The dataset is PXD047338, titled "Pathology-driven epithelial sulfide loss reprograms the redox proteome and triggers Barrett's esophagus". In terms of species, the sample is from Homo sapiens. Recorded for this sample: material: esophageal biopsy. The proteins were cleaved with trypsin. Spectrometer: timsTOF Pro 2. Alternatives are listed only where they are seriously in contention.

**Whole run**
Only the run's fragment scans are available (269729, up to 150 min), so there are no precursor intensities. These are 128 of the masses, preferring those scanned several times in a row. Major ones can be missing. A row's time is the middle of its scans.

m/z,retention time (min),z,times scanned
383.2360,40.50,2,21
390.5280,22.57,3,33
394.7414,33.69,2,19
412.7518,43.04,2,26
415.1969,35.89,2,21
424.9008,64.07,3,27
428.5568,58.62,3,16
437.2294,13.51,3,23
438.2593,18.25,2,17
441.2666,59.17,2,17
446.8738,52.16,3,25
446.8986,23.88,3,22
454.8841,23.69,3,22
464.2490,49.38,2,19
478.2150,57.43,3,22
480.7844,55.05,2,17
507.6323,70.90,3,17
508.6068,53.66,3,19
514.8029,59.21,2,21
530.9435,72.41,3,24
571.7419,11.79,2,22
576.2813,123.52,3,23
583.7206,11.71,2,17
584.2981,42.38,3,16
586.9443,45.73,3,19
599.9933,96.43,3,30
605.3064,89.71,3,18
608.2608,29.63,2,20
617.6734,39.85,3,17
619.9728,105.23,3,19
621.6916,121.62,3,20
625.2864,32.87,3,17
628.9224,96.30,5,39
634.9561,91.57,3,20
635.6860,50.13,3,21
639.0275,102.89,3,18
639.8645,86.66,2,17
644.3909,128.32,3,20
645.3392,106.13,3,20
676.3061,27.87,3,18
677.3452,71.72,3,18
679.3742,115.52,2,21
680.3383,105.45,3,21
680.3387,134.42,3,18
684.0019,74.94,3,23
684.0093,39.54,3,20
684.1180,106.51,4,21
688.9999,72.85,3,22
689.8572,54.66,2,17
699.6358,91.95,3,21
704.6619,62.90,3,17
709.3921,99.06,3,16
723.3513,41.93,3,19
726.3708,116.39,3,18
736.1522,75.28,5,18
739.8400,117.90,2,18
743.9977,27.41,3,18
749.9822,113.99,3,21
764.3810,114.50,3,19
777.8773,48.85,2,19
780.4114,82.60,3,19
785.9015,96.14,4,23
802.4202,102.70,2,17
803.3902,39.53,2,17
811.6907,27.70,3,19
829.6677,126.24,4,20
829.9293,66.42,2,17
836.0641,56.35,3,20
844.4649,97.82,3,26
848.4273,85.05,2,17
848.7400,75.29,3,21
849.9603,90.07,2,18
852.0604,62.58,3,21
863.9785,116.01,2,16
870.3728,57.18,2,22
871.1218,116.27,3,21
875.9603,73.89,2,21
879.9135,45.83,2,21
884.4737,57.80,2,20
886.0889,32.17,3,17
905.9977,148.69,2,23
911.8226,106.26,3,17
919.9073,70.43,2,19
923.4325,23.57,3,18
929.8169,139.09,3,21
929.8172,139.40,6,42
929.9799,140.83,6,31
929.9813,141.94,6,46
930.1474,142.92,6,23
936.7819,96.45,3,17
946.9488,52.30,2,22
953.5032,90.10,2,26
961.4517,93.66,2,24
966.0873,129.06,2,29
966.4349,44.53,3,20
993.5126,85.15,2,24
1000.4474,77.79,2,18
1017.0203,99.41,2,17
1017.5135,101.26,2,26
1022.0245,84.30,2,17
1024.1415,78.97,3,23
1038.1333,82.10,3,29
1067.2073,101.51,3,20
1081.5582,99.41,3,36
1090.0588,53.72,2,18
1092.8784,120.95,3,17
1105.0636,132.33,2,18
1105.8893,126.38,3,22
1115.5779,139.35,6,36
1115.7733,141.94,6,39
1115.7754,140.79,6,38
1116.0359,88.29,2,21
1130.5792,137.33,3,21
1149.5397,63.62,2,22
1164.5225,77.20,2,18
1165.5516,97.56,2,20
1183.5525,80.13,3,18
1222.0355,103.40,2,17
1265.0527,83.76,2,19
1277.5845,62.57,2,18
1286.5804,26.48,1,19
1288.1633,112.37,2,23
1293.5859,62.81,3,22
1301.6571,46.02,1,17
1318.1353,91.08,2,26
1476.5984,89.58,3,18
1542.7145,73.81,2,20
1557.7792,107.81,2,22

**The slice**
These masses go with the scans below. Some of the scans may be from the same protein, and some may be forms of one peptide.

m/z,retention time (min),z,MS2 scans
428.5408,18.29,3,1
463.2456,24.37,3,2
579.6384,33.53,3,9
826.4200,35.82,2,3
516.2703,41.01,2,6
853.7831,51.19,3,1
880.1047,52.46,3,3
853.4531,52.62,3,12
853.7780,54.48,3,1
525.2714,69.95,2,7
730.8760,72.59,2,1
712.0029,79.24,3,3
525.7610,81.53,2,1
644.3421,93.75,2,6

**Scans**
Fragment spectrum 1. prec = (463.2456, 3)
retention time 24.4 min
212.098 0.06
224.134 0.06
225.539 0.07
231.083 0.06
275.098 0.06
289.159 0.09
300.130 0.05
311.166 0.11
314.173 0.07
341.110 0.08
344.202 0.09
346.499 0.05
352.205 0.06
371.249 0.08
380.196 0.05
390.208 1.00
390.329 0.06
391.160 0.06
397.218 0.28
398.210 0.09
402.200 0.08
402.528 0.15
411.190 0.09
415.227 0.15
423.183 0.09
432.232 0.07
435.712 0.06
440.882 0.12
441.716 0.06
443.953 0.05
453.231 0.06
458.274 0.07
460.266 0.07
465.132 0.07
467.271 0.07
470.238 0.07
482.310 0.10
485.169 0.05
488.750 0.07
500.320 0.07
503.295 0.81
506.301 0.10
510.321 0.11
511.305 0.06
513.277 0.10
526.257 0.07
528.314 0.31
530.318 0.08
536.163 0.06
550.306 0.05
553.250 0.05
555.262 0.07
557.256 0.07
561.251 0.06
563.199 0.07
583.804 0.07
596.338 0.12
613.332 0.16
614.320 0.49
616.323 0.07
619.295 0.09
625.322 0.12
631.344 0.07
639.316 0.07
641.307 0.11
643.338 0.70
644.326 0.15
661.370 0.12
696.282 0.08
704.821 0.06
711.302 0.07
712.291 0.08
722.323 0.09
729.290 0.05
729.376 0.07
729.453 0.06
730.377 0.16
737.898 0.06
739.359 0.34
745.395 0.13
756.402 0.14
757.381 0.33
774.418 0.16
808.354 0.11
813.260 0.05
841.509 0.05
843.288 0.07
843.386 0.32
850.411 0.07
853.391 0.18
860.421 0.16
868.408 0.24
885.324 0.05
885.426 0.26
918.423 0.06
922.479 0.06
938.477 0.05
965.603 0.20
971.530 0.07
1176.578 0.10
Candidates:
1) KANTLDNQLTNR: secure
Assignments: 289.159 y(2), 390.208 y(3), 397.218 b(4)-18, 398.210 b(4)-17, 415.227 b(4), 500.320 a(5), 503.295 y(4), 528.314 b(5), 613.332 y(5)-18, 614.320 y(5)-17, 625.322 b(6)-18, 631.344 y(5), 643.338 b(6), 739.359 b(7)-18, 745.395 y(6), 757.381 b(7), 843.386 y(7)-17, 860.421 y(7), 868.408 b(8)-17, 885.426 b(8)

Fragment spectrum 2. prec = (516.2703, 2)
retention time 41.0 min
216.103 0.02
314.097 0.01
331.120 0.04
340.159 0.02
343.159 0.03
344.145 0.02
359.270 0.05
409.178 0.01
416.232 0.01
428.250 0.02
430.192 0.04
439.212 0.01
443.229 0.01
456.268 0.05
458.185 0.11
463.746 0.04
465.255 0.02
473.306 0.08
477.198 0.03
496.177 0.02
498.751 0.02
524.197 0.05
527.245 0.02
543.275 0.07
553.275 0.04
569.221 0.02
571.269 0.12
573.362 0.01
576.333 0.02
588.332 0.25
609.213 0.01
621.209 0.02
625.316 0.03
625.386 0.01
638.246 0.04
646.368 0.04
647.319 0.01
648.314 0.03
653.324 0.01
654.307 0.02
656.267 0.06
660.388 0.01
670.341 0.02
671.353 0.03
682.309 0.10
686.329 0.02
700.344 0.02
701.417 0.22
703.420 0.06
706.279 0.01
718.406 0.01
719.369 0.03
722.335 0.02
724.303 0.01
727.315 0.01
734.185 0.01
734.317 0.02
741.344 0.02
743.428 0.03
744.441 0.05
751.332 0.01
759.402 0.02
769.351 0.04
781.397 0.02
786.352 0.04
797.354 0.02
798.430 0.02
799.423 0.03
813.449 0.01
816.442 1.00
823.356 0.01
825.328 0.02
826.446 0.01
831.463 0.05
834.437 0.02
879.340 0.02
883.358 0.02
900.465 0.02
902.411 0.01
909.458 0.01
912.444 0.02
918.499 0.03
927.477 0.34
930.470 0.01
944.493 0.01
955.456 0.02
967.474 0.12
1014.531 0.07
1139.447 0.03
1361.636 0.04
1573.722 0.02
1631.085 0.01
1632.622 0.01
Candidates:
1) SQDLDNIVK: secure
Assignments: 314.097 b(3)-17, 331.120 b(3), 343.159 int. LDN, 344.145 int. DLD, 359.270 y(3), 458.185 int. DLDN, 463.746 y(8)-18^2+, 473.306 y(4), 588.332 y(5), 701.417 y(6), 769.351 b(7)-17, 786.352 b(7), 798.430 y(7)-18, 799.423 y(7)-17, 816.442 y(7), 927.477 y(8)-17, 944.493 y(8)

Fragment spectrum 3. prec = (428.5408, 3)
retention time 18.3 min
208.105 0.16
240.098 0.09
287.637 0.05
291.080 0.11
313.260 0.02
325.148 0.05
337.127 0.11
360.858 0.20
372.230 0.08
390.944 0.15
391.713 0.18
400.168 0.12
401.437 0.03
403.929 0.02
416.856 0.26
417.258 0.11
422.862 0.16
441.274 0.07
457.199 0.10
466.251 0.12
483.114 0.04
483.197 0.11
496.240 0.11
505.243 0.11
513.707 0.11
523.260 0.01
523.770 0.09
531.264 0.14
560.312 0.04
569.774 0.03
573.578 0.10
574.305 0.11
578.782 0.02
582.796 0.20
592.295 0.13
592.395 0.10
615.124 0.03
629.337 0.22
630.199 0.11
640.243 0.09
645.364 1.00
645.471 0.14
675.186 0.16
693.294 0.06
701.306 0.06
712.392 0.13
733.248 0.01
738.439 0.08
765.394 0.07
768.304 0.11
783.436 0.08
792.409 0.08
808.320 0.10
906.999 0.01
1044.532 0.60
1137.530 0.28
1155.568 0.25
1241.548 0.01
Candidates:
1) (pyro)-QQDFHEVNKR: probable
Assignments: 240.098 b(2), 391.713 y(6)^2+, 417.258 y(3), 422.862 prec-17^3+, 645.364 y(5), 765.394 y(6)-17, 768.304 b(6), 1044.532 y(8), 1155.568 y(9)-17

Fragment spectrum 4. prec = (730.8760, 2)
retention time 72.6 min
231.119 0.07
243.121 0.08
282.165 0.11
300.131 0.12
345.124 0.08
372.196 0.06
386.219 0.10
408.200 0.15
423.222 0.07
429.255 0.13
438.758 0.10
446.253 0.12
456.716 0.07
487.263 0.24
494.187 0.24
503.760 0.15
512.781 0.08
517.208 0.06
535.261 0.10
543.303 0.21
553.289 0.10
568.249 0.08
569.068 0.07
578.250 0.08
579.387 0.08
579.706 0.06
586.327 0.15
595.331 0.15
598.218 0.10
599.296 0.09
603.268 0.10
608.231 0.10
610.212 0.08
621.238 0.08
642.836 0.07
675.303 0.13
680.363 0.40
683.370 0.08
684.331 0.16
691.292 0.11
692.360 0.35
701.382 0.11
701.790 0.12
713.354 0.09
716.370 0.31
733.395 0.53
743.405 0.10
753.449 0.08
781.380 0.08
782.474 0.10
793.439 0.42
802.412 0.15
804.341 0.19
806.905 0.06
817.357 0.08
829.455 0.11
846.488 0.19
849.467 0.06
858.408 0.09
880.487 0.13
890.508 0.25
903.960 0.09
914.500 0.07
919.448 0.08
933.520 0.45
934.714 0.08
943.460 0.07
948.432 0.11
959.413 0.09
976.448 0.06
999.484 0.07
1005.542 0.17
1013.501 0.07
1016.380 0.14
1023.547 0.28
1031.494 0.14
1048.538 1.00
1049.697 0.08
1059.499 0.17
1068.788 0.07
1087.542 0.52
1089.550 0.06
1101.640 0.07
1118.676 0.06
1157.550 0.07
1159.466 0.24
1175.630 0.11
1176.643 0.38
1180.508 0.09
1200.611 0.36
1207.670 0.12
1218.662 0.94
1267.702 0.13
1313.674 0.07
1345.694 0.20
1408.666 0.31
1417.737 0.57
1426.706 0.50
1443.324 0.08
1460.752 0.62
Candidates:
1) NQGLDSLFR(cit)ANPK: outside chance
Assignments: 300.131 b(3), 586.327 y(5), 716.370 y(6)-17, 733.395 y(6), 829.455 y(7)-17, 846.488 y(7), 858.408 b(8)-17, 933.520 y(8), 1048.538 y(9), 1218.662 y(11), 1460.752 prec

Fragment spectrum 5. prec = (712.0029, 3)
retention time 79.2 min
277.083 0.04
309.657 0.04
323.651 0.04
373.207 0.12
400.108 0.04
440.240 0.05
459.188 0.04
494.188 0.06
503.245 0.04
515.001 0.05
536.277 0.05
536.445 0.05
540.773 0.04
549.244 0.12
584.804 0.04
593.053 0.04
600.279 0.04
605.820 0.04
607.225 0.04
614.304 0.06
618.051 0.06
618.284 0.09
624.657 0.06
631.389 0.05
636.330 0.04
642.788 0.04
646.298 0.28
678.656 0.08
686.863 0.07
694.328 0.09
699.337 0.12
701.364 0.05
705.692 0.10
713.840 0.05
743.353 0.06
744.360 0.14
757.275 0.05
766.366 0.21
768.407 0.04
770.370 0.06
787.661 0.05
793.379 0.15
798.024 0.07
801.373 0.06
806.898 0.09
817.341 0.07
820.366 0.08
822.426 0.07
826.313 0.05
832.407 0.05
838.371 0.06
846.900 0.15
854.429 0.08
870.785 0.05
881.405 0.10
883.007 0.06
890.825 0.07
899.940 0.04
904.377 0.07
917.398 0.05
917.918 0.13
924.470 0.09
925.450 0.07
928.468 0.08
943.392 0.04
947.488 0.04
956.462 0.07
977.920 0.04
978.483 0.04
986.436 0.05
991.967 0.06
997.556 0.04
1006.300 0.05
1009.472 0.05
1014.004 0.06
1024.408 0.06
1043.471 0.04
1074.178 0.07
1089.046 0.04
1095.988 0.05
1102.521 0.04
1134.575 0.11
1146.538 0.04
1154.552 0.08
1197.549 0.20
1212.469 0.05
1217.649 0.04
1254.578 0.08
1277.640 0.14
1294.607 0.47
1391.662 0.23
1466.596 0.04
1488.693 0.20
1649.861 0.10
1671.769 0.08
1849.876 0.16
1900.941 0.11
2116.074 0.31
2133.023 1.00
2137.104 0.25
Candidates:
1) QSWFPPPPPGYNASSSTGTR: probable
Assignments: 549.244 b(4), 600.279 int. PPGYNA, 646.298 b(5), 743.353 b(6), 766.366 y(8), 793.379 y(16)^2+, 1043.471 y(10), 1197.549 y(12), 1254.578 b(11), 1294.607 y(13), 1391.662 y(14), 1488.693 y(15)

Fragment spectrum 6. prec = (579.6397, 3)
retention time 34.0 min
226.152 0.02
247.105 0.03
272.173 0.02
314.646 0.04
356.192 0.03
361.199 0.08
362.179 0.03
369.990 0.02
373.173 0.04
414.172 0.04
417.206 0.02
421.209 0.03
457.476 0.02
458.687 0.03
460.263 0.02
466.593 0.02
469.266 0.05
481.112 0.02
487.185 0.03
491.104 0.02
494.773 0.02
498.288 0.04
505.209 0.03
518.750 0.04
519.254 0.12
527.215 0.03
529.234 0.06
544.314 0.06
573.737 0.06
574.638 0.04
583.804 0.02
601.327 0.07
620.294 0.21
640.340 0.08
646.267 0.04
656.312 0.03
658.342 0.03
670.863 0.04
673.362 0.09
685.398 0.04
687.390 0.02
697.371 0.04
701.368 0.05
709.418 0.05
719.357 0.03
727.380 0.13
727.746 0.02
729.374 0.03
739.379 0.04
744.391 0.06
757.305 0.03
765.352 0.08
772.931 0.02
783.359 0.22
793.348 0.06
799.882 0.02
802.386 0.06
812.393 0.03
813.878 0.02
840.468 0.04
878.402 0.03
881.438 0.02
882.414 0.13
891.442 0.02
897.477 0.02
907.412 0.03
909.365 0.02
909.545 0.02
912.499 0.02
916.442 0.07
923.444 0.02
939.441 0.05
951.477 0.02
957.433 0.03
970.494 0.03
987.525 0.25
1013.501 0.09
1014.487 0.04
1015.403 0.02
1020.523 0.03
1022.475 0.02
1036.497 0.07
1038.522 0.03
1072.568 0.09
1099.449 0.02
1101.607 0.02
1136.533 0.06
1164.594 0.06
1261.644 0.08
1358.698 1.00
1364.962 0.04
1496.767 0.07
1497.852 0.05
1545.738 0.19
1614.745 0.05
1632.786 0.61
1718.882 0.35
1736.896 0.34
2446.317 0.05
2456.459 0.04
Candidates:
1) QIHPPKPGVYTETNR: secure
Assignments: 361.199 b(3)-18, 362.179 b(3)-17, 373.173 y(3)-17, 460.263 int. HPPK, 469.266 b(9)-17^2+, 518.750 y(9)^2+, 519.254 y(4), 601.327 b(11)-17^2+, 620.294 y(5), 739.379 y(13)-18^2+, 765.352 y(6)-18, 783.359 y(6), 882.414 y(7), 939.441 y(8), 1036.497 y(9), 1164.594 y(10), 1261.644 y(11), 1358.698 y(12), 1545.738 b(14)-17, 1736.896 prec

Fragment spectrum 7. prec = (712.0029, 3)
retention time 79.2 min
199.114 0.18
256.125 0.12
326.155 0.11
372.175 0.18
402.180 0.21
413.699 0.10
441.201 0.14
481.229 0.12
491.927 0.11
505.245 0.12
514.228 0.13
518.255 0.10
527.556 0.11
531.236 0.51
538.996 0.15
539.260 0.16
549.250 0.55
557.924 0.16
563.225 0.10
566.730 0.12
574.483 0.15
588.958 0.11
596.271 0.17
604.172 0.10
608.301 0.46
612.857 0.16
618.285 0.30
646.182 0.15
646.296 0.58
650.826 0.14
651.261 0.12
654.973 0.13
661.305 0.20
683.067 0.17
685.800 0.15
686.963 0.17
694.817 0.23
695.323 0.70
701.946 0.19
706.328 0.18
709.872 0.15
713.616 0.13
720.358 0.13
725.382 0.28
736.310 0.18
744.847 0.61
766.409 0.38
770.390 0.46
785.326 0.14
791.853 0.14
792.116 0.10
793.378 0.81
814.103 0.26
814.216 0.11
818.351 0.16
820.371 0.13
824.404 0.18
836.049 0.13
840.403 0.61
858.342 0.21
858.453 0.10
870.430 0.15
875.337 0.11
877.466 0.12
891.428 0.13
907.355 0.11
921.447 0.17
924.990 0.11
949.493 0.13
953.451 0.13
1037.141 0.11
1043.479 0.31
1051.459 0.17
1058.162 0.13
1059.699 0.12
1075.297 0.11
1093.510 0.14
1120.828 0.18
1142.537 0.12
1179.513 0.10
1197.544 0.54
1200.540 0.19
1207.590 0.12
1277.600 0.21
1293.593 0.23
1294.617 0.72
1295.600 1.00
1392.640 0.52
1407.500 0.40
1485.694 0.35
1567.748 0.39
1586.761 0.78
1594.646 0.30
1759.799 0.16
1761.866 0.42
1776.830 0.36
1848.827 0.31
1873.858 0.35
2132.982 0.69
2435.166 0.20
Same precursor as scan 5 and at about the same time. Recurring here: scan 5's b(4), b(5), y(10), y(12), y(13) and y(16)^2+.
Candidates:
1) QSWFPPPPPGYNASSSTGTR: probable
Assignments: 402.180 b(3), 531.236 b(4)-18, 549.250 b(4), 608.301 y(6), 646.296 b(5), 695.323 y(7), 706.328 prec-17^3+, 744.847 y(15)^2+, 793.378 y(16)^2+, 840.403 b(7), 1043.479 y(10), 1197.544 y(12), 1277.600 y(13)-17, 1294.617 y(13), 1567.748 y(16)-18

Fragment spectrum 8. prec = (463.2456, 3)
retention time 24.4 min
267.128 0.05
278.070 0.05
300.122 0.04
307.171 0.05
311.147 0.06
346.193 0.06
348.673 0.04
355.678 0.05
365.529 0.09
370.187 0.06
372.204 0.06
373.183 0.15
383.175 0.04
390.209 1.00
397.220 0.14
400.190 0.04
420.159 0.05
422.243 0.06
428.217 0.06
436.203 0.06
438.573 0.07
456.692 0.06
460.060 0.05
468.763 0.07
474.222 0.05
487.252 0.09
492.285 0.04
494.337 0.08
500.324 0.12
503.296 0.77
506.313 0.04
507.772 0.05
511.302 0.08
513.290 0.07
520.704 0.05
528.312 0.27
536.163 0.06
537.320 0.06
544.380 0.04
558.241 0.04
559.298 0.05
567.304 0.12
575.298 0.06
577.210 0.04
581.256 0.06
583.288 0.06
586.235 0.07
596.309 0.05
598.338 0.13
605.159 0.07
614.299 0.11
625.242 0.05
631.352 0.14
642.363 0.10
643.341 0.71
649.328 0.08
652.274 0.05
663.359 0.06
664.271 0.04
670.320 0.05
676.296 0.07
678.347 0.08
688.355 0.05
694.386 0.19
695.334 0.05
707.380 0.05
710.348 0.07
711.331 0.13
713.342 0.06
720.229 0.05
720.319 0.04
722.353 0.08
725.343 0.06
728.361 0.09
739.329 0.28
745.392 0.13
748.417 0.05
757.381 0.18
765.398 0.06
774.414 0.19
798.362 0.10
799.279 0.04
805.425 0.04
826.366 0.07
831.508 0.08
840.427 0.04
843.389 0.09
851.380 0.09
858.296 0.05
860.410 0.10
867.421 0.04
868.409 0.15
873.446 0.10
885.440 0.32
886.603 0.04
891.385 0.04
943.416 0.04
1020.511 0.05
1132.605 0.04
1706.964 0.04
The same precursor as scan 1 and at about the same time. Recurring here: scan 1's b(6), b(7), b(8), y(3), y(4), y(5), y(6) and y(7).
Candidates:
1) KANTLDNQLTNR: secure
Assignments: 307.171 y(5)-18^2+, 370.187 b(7)-18^2+, 372.204 y(3)-18, 373.183 y(3)-17, 390.209 y(3), 397.220 b(4)-18, 487.252 y(8)^2+, 503.296 y(4), 528.312 b(5), 631.352 y(5), 643.341 b(6), 728.361 y(6)-17, 745.392 y(6), 757.381 b(7), 843.389 y(7)-17, 860.410 y(7), 867.421 b(8)-18, 868.409 b(8)-17, 885.440 b(8)

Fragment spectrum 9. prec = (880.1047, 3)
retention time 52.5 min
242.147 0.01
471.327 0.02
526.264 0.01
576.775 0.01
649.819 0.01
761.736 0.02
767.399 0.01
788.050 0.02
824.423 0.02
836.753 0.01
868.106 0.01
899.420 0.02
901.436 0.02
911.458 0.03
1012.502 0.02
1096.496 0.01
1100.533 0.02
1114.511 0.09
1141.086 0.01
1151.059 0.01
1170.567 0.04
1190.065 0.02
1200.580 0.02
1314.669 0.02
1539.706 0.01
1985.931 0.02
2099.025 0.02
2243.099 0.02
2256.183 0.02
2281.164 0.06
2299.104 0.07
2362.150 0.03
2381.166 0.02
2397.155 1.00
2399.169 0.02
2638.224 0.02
Candidates:
1) LQPGGSLNANTSNTIASTSATT(ph)PVKK: favoured
2) LQPGGSLNANTSNTIASTSAT(ph)TPVKK: outside chance
Too few site-determining ions to place the modification firmly.
Assignments for the leading candidate: 242.147 b(2), 471.327 y(4), 767.399 b(8), 824.423 y(7), 911.458 y(8), 1012.502 y(9), 1170.567 y(11), 1190.065 y(24)-18^2+, 1985.931 y(19), 2099.025 y(20), 2243.099 y(22), 2397.155 y(24)

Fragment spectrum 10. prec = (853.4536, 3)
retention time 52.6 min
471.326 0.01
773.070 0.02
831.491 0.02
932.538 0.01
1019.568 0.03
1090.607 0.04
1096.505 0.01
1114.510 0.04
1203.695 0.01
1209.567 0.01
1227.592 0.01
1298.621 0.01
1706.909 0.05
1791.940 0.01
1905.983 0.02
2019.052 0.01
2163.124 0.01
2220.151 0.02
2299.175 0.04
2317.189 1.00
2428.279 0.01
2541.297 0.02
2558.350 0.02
Candidates:
1) LQPGGSLNANTSNTIASTSATTPVKK: probable
Assignments: 471.326 y(4), 773.070 y(24)^3+, 831.491 y(8), 932.538 y(9), 1019.568 y(10), 1090.607 y(11), 1203.695 y(12), 1791.940 y(18), 1905.983 y(19), 2019.052 y(20), 2163.124 y(22), 2220.151 y(23), 2299.175 y(24)-18, 2317.189 y(24), 2558.350 prec

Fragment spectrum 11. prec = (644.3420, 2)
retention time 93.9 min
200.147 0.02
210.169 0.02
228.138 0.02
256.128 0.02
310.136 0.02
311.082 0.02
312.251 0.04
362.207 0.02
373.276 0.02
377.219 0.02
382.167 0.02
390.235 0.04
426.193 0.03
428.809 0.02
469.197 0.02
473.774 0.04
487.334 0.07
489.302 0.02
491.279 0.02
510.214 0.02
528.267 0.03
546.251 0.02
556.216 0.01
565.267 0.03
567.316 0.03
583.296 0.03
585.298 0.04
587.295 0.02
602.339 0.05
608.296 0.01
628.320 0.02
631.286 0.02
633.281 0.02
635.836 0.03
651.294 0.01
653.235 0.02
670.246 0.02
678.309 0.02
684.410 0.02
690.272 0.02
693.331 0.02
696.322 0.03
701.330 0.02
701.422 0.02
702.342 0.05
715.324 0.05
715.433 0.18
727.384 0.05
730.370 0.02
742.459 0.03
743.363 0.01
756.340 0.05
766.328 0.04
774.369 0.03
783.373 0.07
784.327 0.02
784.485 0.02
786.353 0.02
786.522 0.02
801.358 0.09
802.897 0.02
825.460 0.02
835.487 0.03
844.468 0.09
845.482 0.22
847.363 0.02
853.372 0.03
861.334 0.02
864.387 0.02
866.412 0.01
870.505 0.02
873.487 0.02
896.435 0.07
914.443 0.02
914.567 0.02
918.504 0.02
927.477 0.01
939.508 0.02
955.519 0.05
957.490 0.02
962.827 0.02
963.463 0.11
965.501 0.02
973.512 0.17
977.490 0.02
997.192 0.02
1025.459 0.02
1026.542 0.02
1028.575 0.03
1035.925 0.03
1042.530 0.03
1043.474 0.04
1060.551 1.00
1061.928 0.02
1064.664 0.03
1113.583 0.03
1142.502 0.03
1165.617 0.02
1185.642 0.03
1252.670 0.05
Candidates:
1) NISEELDNLIK: secure
Assignments: 228.138 b(2), 373.276 y(3), 426.193 b(4)-18, 556.216 b(5)-17, 602.339 y(5), 635.836 prec-17^2+, 715.433 y(6), 784.327 b(7)-17, 801.358 b(7), 844.468 y(7), 955.519 y(8)-18, 973.512 y(8), 1042.530 y(9)-18, 1060.551 y(9)

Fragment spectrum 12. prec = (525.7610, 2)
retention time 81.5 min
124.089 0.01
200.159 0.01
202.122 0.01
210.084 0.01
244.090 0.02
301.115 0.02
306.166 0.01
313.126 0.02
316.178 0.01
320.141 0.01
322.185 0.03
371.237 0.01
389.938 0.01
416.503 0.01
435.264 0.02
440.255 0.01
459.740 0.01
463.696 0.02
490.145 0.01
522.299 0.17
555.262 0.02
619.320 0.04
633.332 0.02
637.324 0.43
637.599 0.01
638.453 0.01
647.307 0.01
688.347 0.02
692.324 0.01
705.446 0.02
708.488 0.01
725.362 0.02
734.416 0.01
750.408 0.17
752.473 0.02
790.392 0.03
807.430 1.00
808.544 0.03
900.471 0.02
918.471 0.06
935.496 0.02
Candidates:
1) N(deam)QGLDSLFR: probable
2) NQ(deam)GLDSLFR: outside chance
Too few site-determining ions to place the modification firmly.
Assignments for the leading candidate: 244.090 b(2), 301.115 b(3), 322.185 y(2), 435.264 y(3), 522.299 y(4), 619.320 y(5)-18, 637.324 y(5), 750.408 y(6), 807.430 y(7), 935.496 y(8)

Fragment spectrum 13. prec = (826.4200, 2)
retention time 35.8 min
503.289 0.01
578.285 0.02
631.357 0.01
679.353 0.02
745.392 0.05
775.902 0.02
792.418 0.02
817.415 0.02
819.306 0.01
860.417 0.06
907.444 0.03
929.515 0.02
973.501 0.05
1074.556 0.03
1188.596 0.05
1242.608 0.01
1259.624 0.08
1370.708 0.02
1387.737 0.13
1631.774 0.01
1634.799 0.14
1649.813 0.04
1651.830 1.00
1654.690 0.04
Against scan 1, the neutral mass is about 264.11 Da heavier. The peaks in common include that scan's y(4), y(5), y(6) and y(7). Shifted by that mass: scan 1's b(4) to 679.353 (b(6) here), b(5) to 792.418 (b(7) here), b(6) to 907.444 (b(8) here).
Candidates:
1) TYKANTLDNQLTNR: secure
Assignments: 503.289 y(4), 578.285 b(5), 631.357 y(5), 679.353 b(6), 745.392 y(6), 775.902 y(13)^2+, 792.418 b(7), 817.415 prec-18^2+, 860.417 y(7), 907.444 b(8), 973.501 y(8), 1074.556 y(9), 1188.596 y(10), 1242.608 y(11)-17, 1259.624 y(11), 1370.708 y(12)-17, 1387.737 y(12), 1651.830 prec

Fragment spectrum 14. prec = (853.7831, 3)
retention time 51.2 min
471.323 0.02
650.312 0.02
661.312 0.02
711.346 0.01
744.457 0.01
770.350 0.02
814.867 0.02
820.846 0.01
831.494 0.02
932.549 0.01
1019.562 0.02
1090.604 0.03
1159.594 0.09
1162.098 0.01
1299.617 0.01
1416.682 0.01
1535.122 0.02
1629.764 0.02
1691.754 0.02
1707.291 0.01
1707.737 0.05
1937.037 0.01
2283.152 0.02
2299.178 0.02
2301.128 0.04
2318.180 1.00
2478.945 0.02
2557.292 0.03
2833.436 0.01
Candidates:
1) LQPGGSLN(deam)ANTSNTIASTSATTPVKK: outside chance
2) LQPGGSLNAN(deam)TSNTIASTSATTPVKK: outside chance
3) LQPGGSLNANTSN(deam)TIASTSATTPVKK: outside chance
Too few site-determining ions to place the modification firmly.
Assignments for the leading candidate: 471.323 y(4), 744.457 y(7), 831.494 y(8), 932.549 y(9), 1019.562 y(10), 1090.604 y(11), 1159.594 y(24)^2+, 2301.128 y(24)-17, 2318.180 y(24)

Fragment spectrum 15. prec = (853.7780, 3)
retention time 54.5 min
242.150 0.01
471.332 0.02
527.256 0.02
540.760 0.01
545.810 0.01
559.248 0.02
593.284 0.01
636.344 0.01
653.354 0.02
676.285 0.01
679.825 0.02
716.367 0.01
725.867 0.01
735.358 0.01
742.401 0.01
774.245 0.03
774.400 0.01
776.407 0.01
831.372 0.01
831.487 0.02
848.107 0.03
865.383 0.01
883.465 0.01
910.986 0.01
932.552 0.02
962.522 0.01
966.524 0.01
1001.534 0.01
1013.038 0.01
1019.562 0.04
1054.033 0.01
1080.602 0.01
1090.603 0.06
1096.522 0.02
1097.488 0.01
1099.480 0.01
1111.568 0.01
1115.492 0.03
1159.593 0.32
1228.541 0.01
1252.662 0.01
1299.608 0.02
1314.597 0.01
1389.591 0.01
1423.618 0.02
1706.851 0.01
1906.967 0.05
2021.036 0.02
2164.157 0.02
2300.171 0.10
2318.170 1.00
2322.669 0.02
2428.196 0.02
Candidates:
1) LQPGGSLN(deam)ANTSNTIASTSATTPVKK: outside chance
2) LQPGGSLNAN(deam)TSNTIASTSATTPVKK: outside chance
3) LQPGGSLNANTSN(deam)TIASTSATTPVKK: outside chance
Too few site-determining ions to place the modification firmly.
Assignments for the leading candidate: 242.150 b(2), 471.332 y(4), 545.810 y(11)^2+, 636.344 b(7)-17, 653.354 b(7), 831.487 y(8), 848.107 prec-17^3+, 932.552 y(9), 1001.534 y(20)-18^2+, 1019.562 y(10), 1054.033 y(21)^2+, 1090.603 y(11), 1159.593 y(24)^2+, 1906.967 y(19), 2300.171 y(24)-18, 2318.170 y(24), 2428.196 y(25)-18

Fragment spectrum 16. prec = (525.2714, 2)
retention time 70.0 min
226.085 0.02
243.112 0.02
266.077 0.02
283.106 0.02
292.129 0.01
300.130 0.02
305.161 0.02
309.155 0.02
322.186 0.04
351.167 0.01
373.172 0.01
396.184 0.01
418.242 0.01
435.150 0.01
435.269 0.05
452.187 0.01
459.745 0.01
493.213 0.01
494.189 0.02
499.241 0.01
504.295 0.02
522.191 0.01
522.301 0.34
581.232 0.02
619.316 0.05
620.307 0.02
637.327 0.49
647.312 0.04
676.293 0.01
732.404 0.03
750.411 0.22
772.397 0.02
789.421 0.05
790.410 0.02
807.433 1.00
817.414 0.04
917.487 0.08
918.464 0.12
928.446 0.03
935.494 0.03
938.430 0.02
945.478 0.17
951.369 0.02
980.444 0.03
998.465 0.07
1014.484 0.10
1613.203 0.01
Against scan 12, the neutral mass is about 0.98 Da lighter. Recurring here: that scan's y(2), y(3), y(4), y(5), y(6), y(7) and y(8). Moved by the same mass: scan 12's b(3) to 300.130.
Candidates:
1) NQGLDSLFR: secure
Assignments: 283.106 b(3)-17, 300.130 b(3), 305.161 y(2)-17, 322.186 y(2), 373.172 int. GLDS, 396.184 b(4)-17, 418.242 y(3)-17, 435.269 y(3), 504.295 y(4)-18, 522.301 y(4), 619.316 y(5)-18, 620.307 y(5)-17, 637.327 y(5), 732.404 y(6)-18, 750.411 y(6), 789.421 y(7)-18, 790.410 y(7)-17, 807.433 y(7), 917.487 y(8)-18, 918.464 y(8)-17, 935.494 y(8)

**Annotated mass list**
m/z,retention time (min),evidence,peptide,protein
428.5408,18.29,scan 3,(pyro)-QQDFHEVNKR,SCEL
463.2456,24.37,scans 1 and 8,KANTLDNQLTNR,SCEL
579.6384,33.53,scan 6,QIHPPKPGVYTETNR,SCEL
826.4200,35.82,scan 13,TYKANTLDNQLTNR,SCEL
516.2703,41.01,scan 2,SQDLDNIVK,SCEL
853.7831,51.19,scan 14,LQPGGSLN(deam)ANTSNTIASTSATTPVKK (only a guess),"SCEL, if the peptide is right"
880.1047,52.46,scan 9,LQPGGSLNANTSNTIASTSATT(ph)PVKK (site uncertain),SCEL
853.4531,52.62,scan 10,LQPGGSLNANTSNTIASTSATTPVKK,SCEL
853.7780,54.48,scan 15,LQPGGSLN(deam)ANTSNTIASTSATTPVKK (site uncertain),SCEL
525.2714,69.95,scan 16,NQGLDSLFR,SCEL
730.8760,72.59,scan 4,NQGLDSLFR(cit)ANPK (only a guess),"SCEL, if the peptide is right"
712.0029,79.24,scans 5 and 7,QSWFPPPPPGYNASSSTGTR,SCEL
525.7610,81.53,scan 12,N(deam)QGLDSLFR (site uncertain),SCEL
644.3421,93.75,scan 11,NISEELDNLIK,a variant or close relative of SCEL

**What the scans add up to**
- Scans 1, 2, 3, 5, 6, 7, 8, 9, 10, 11, 12, 13, 15 and 16: 9 peptides of Sciellin (SCEL, O95171) or of its close relatives. Scans 4 and 14 may belong here too.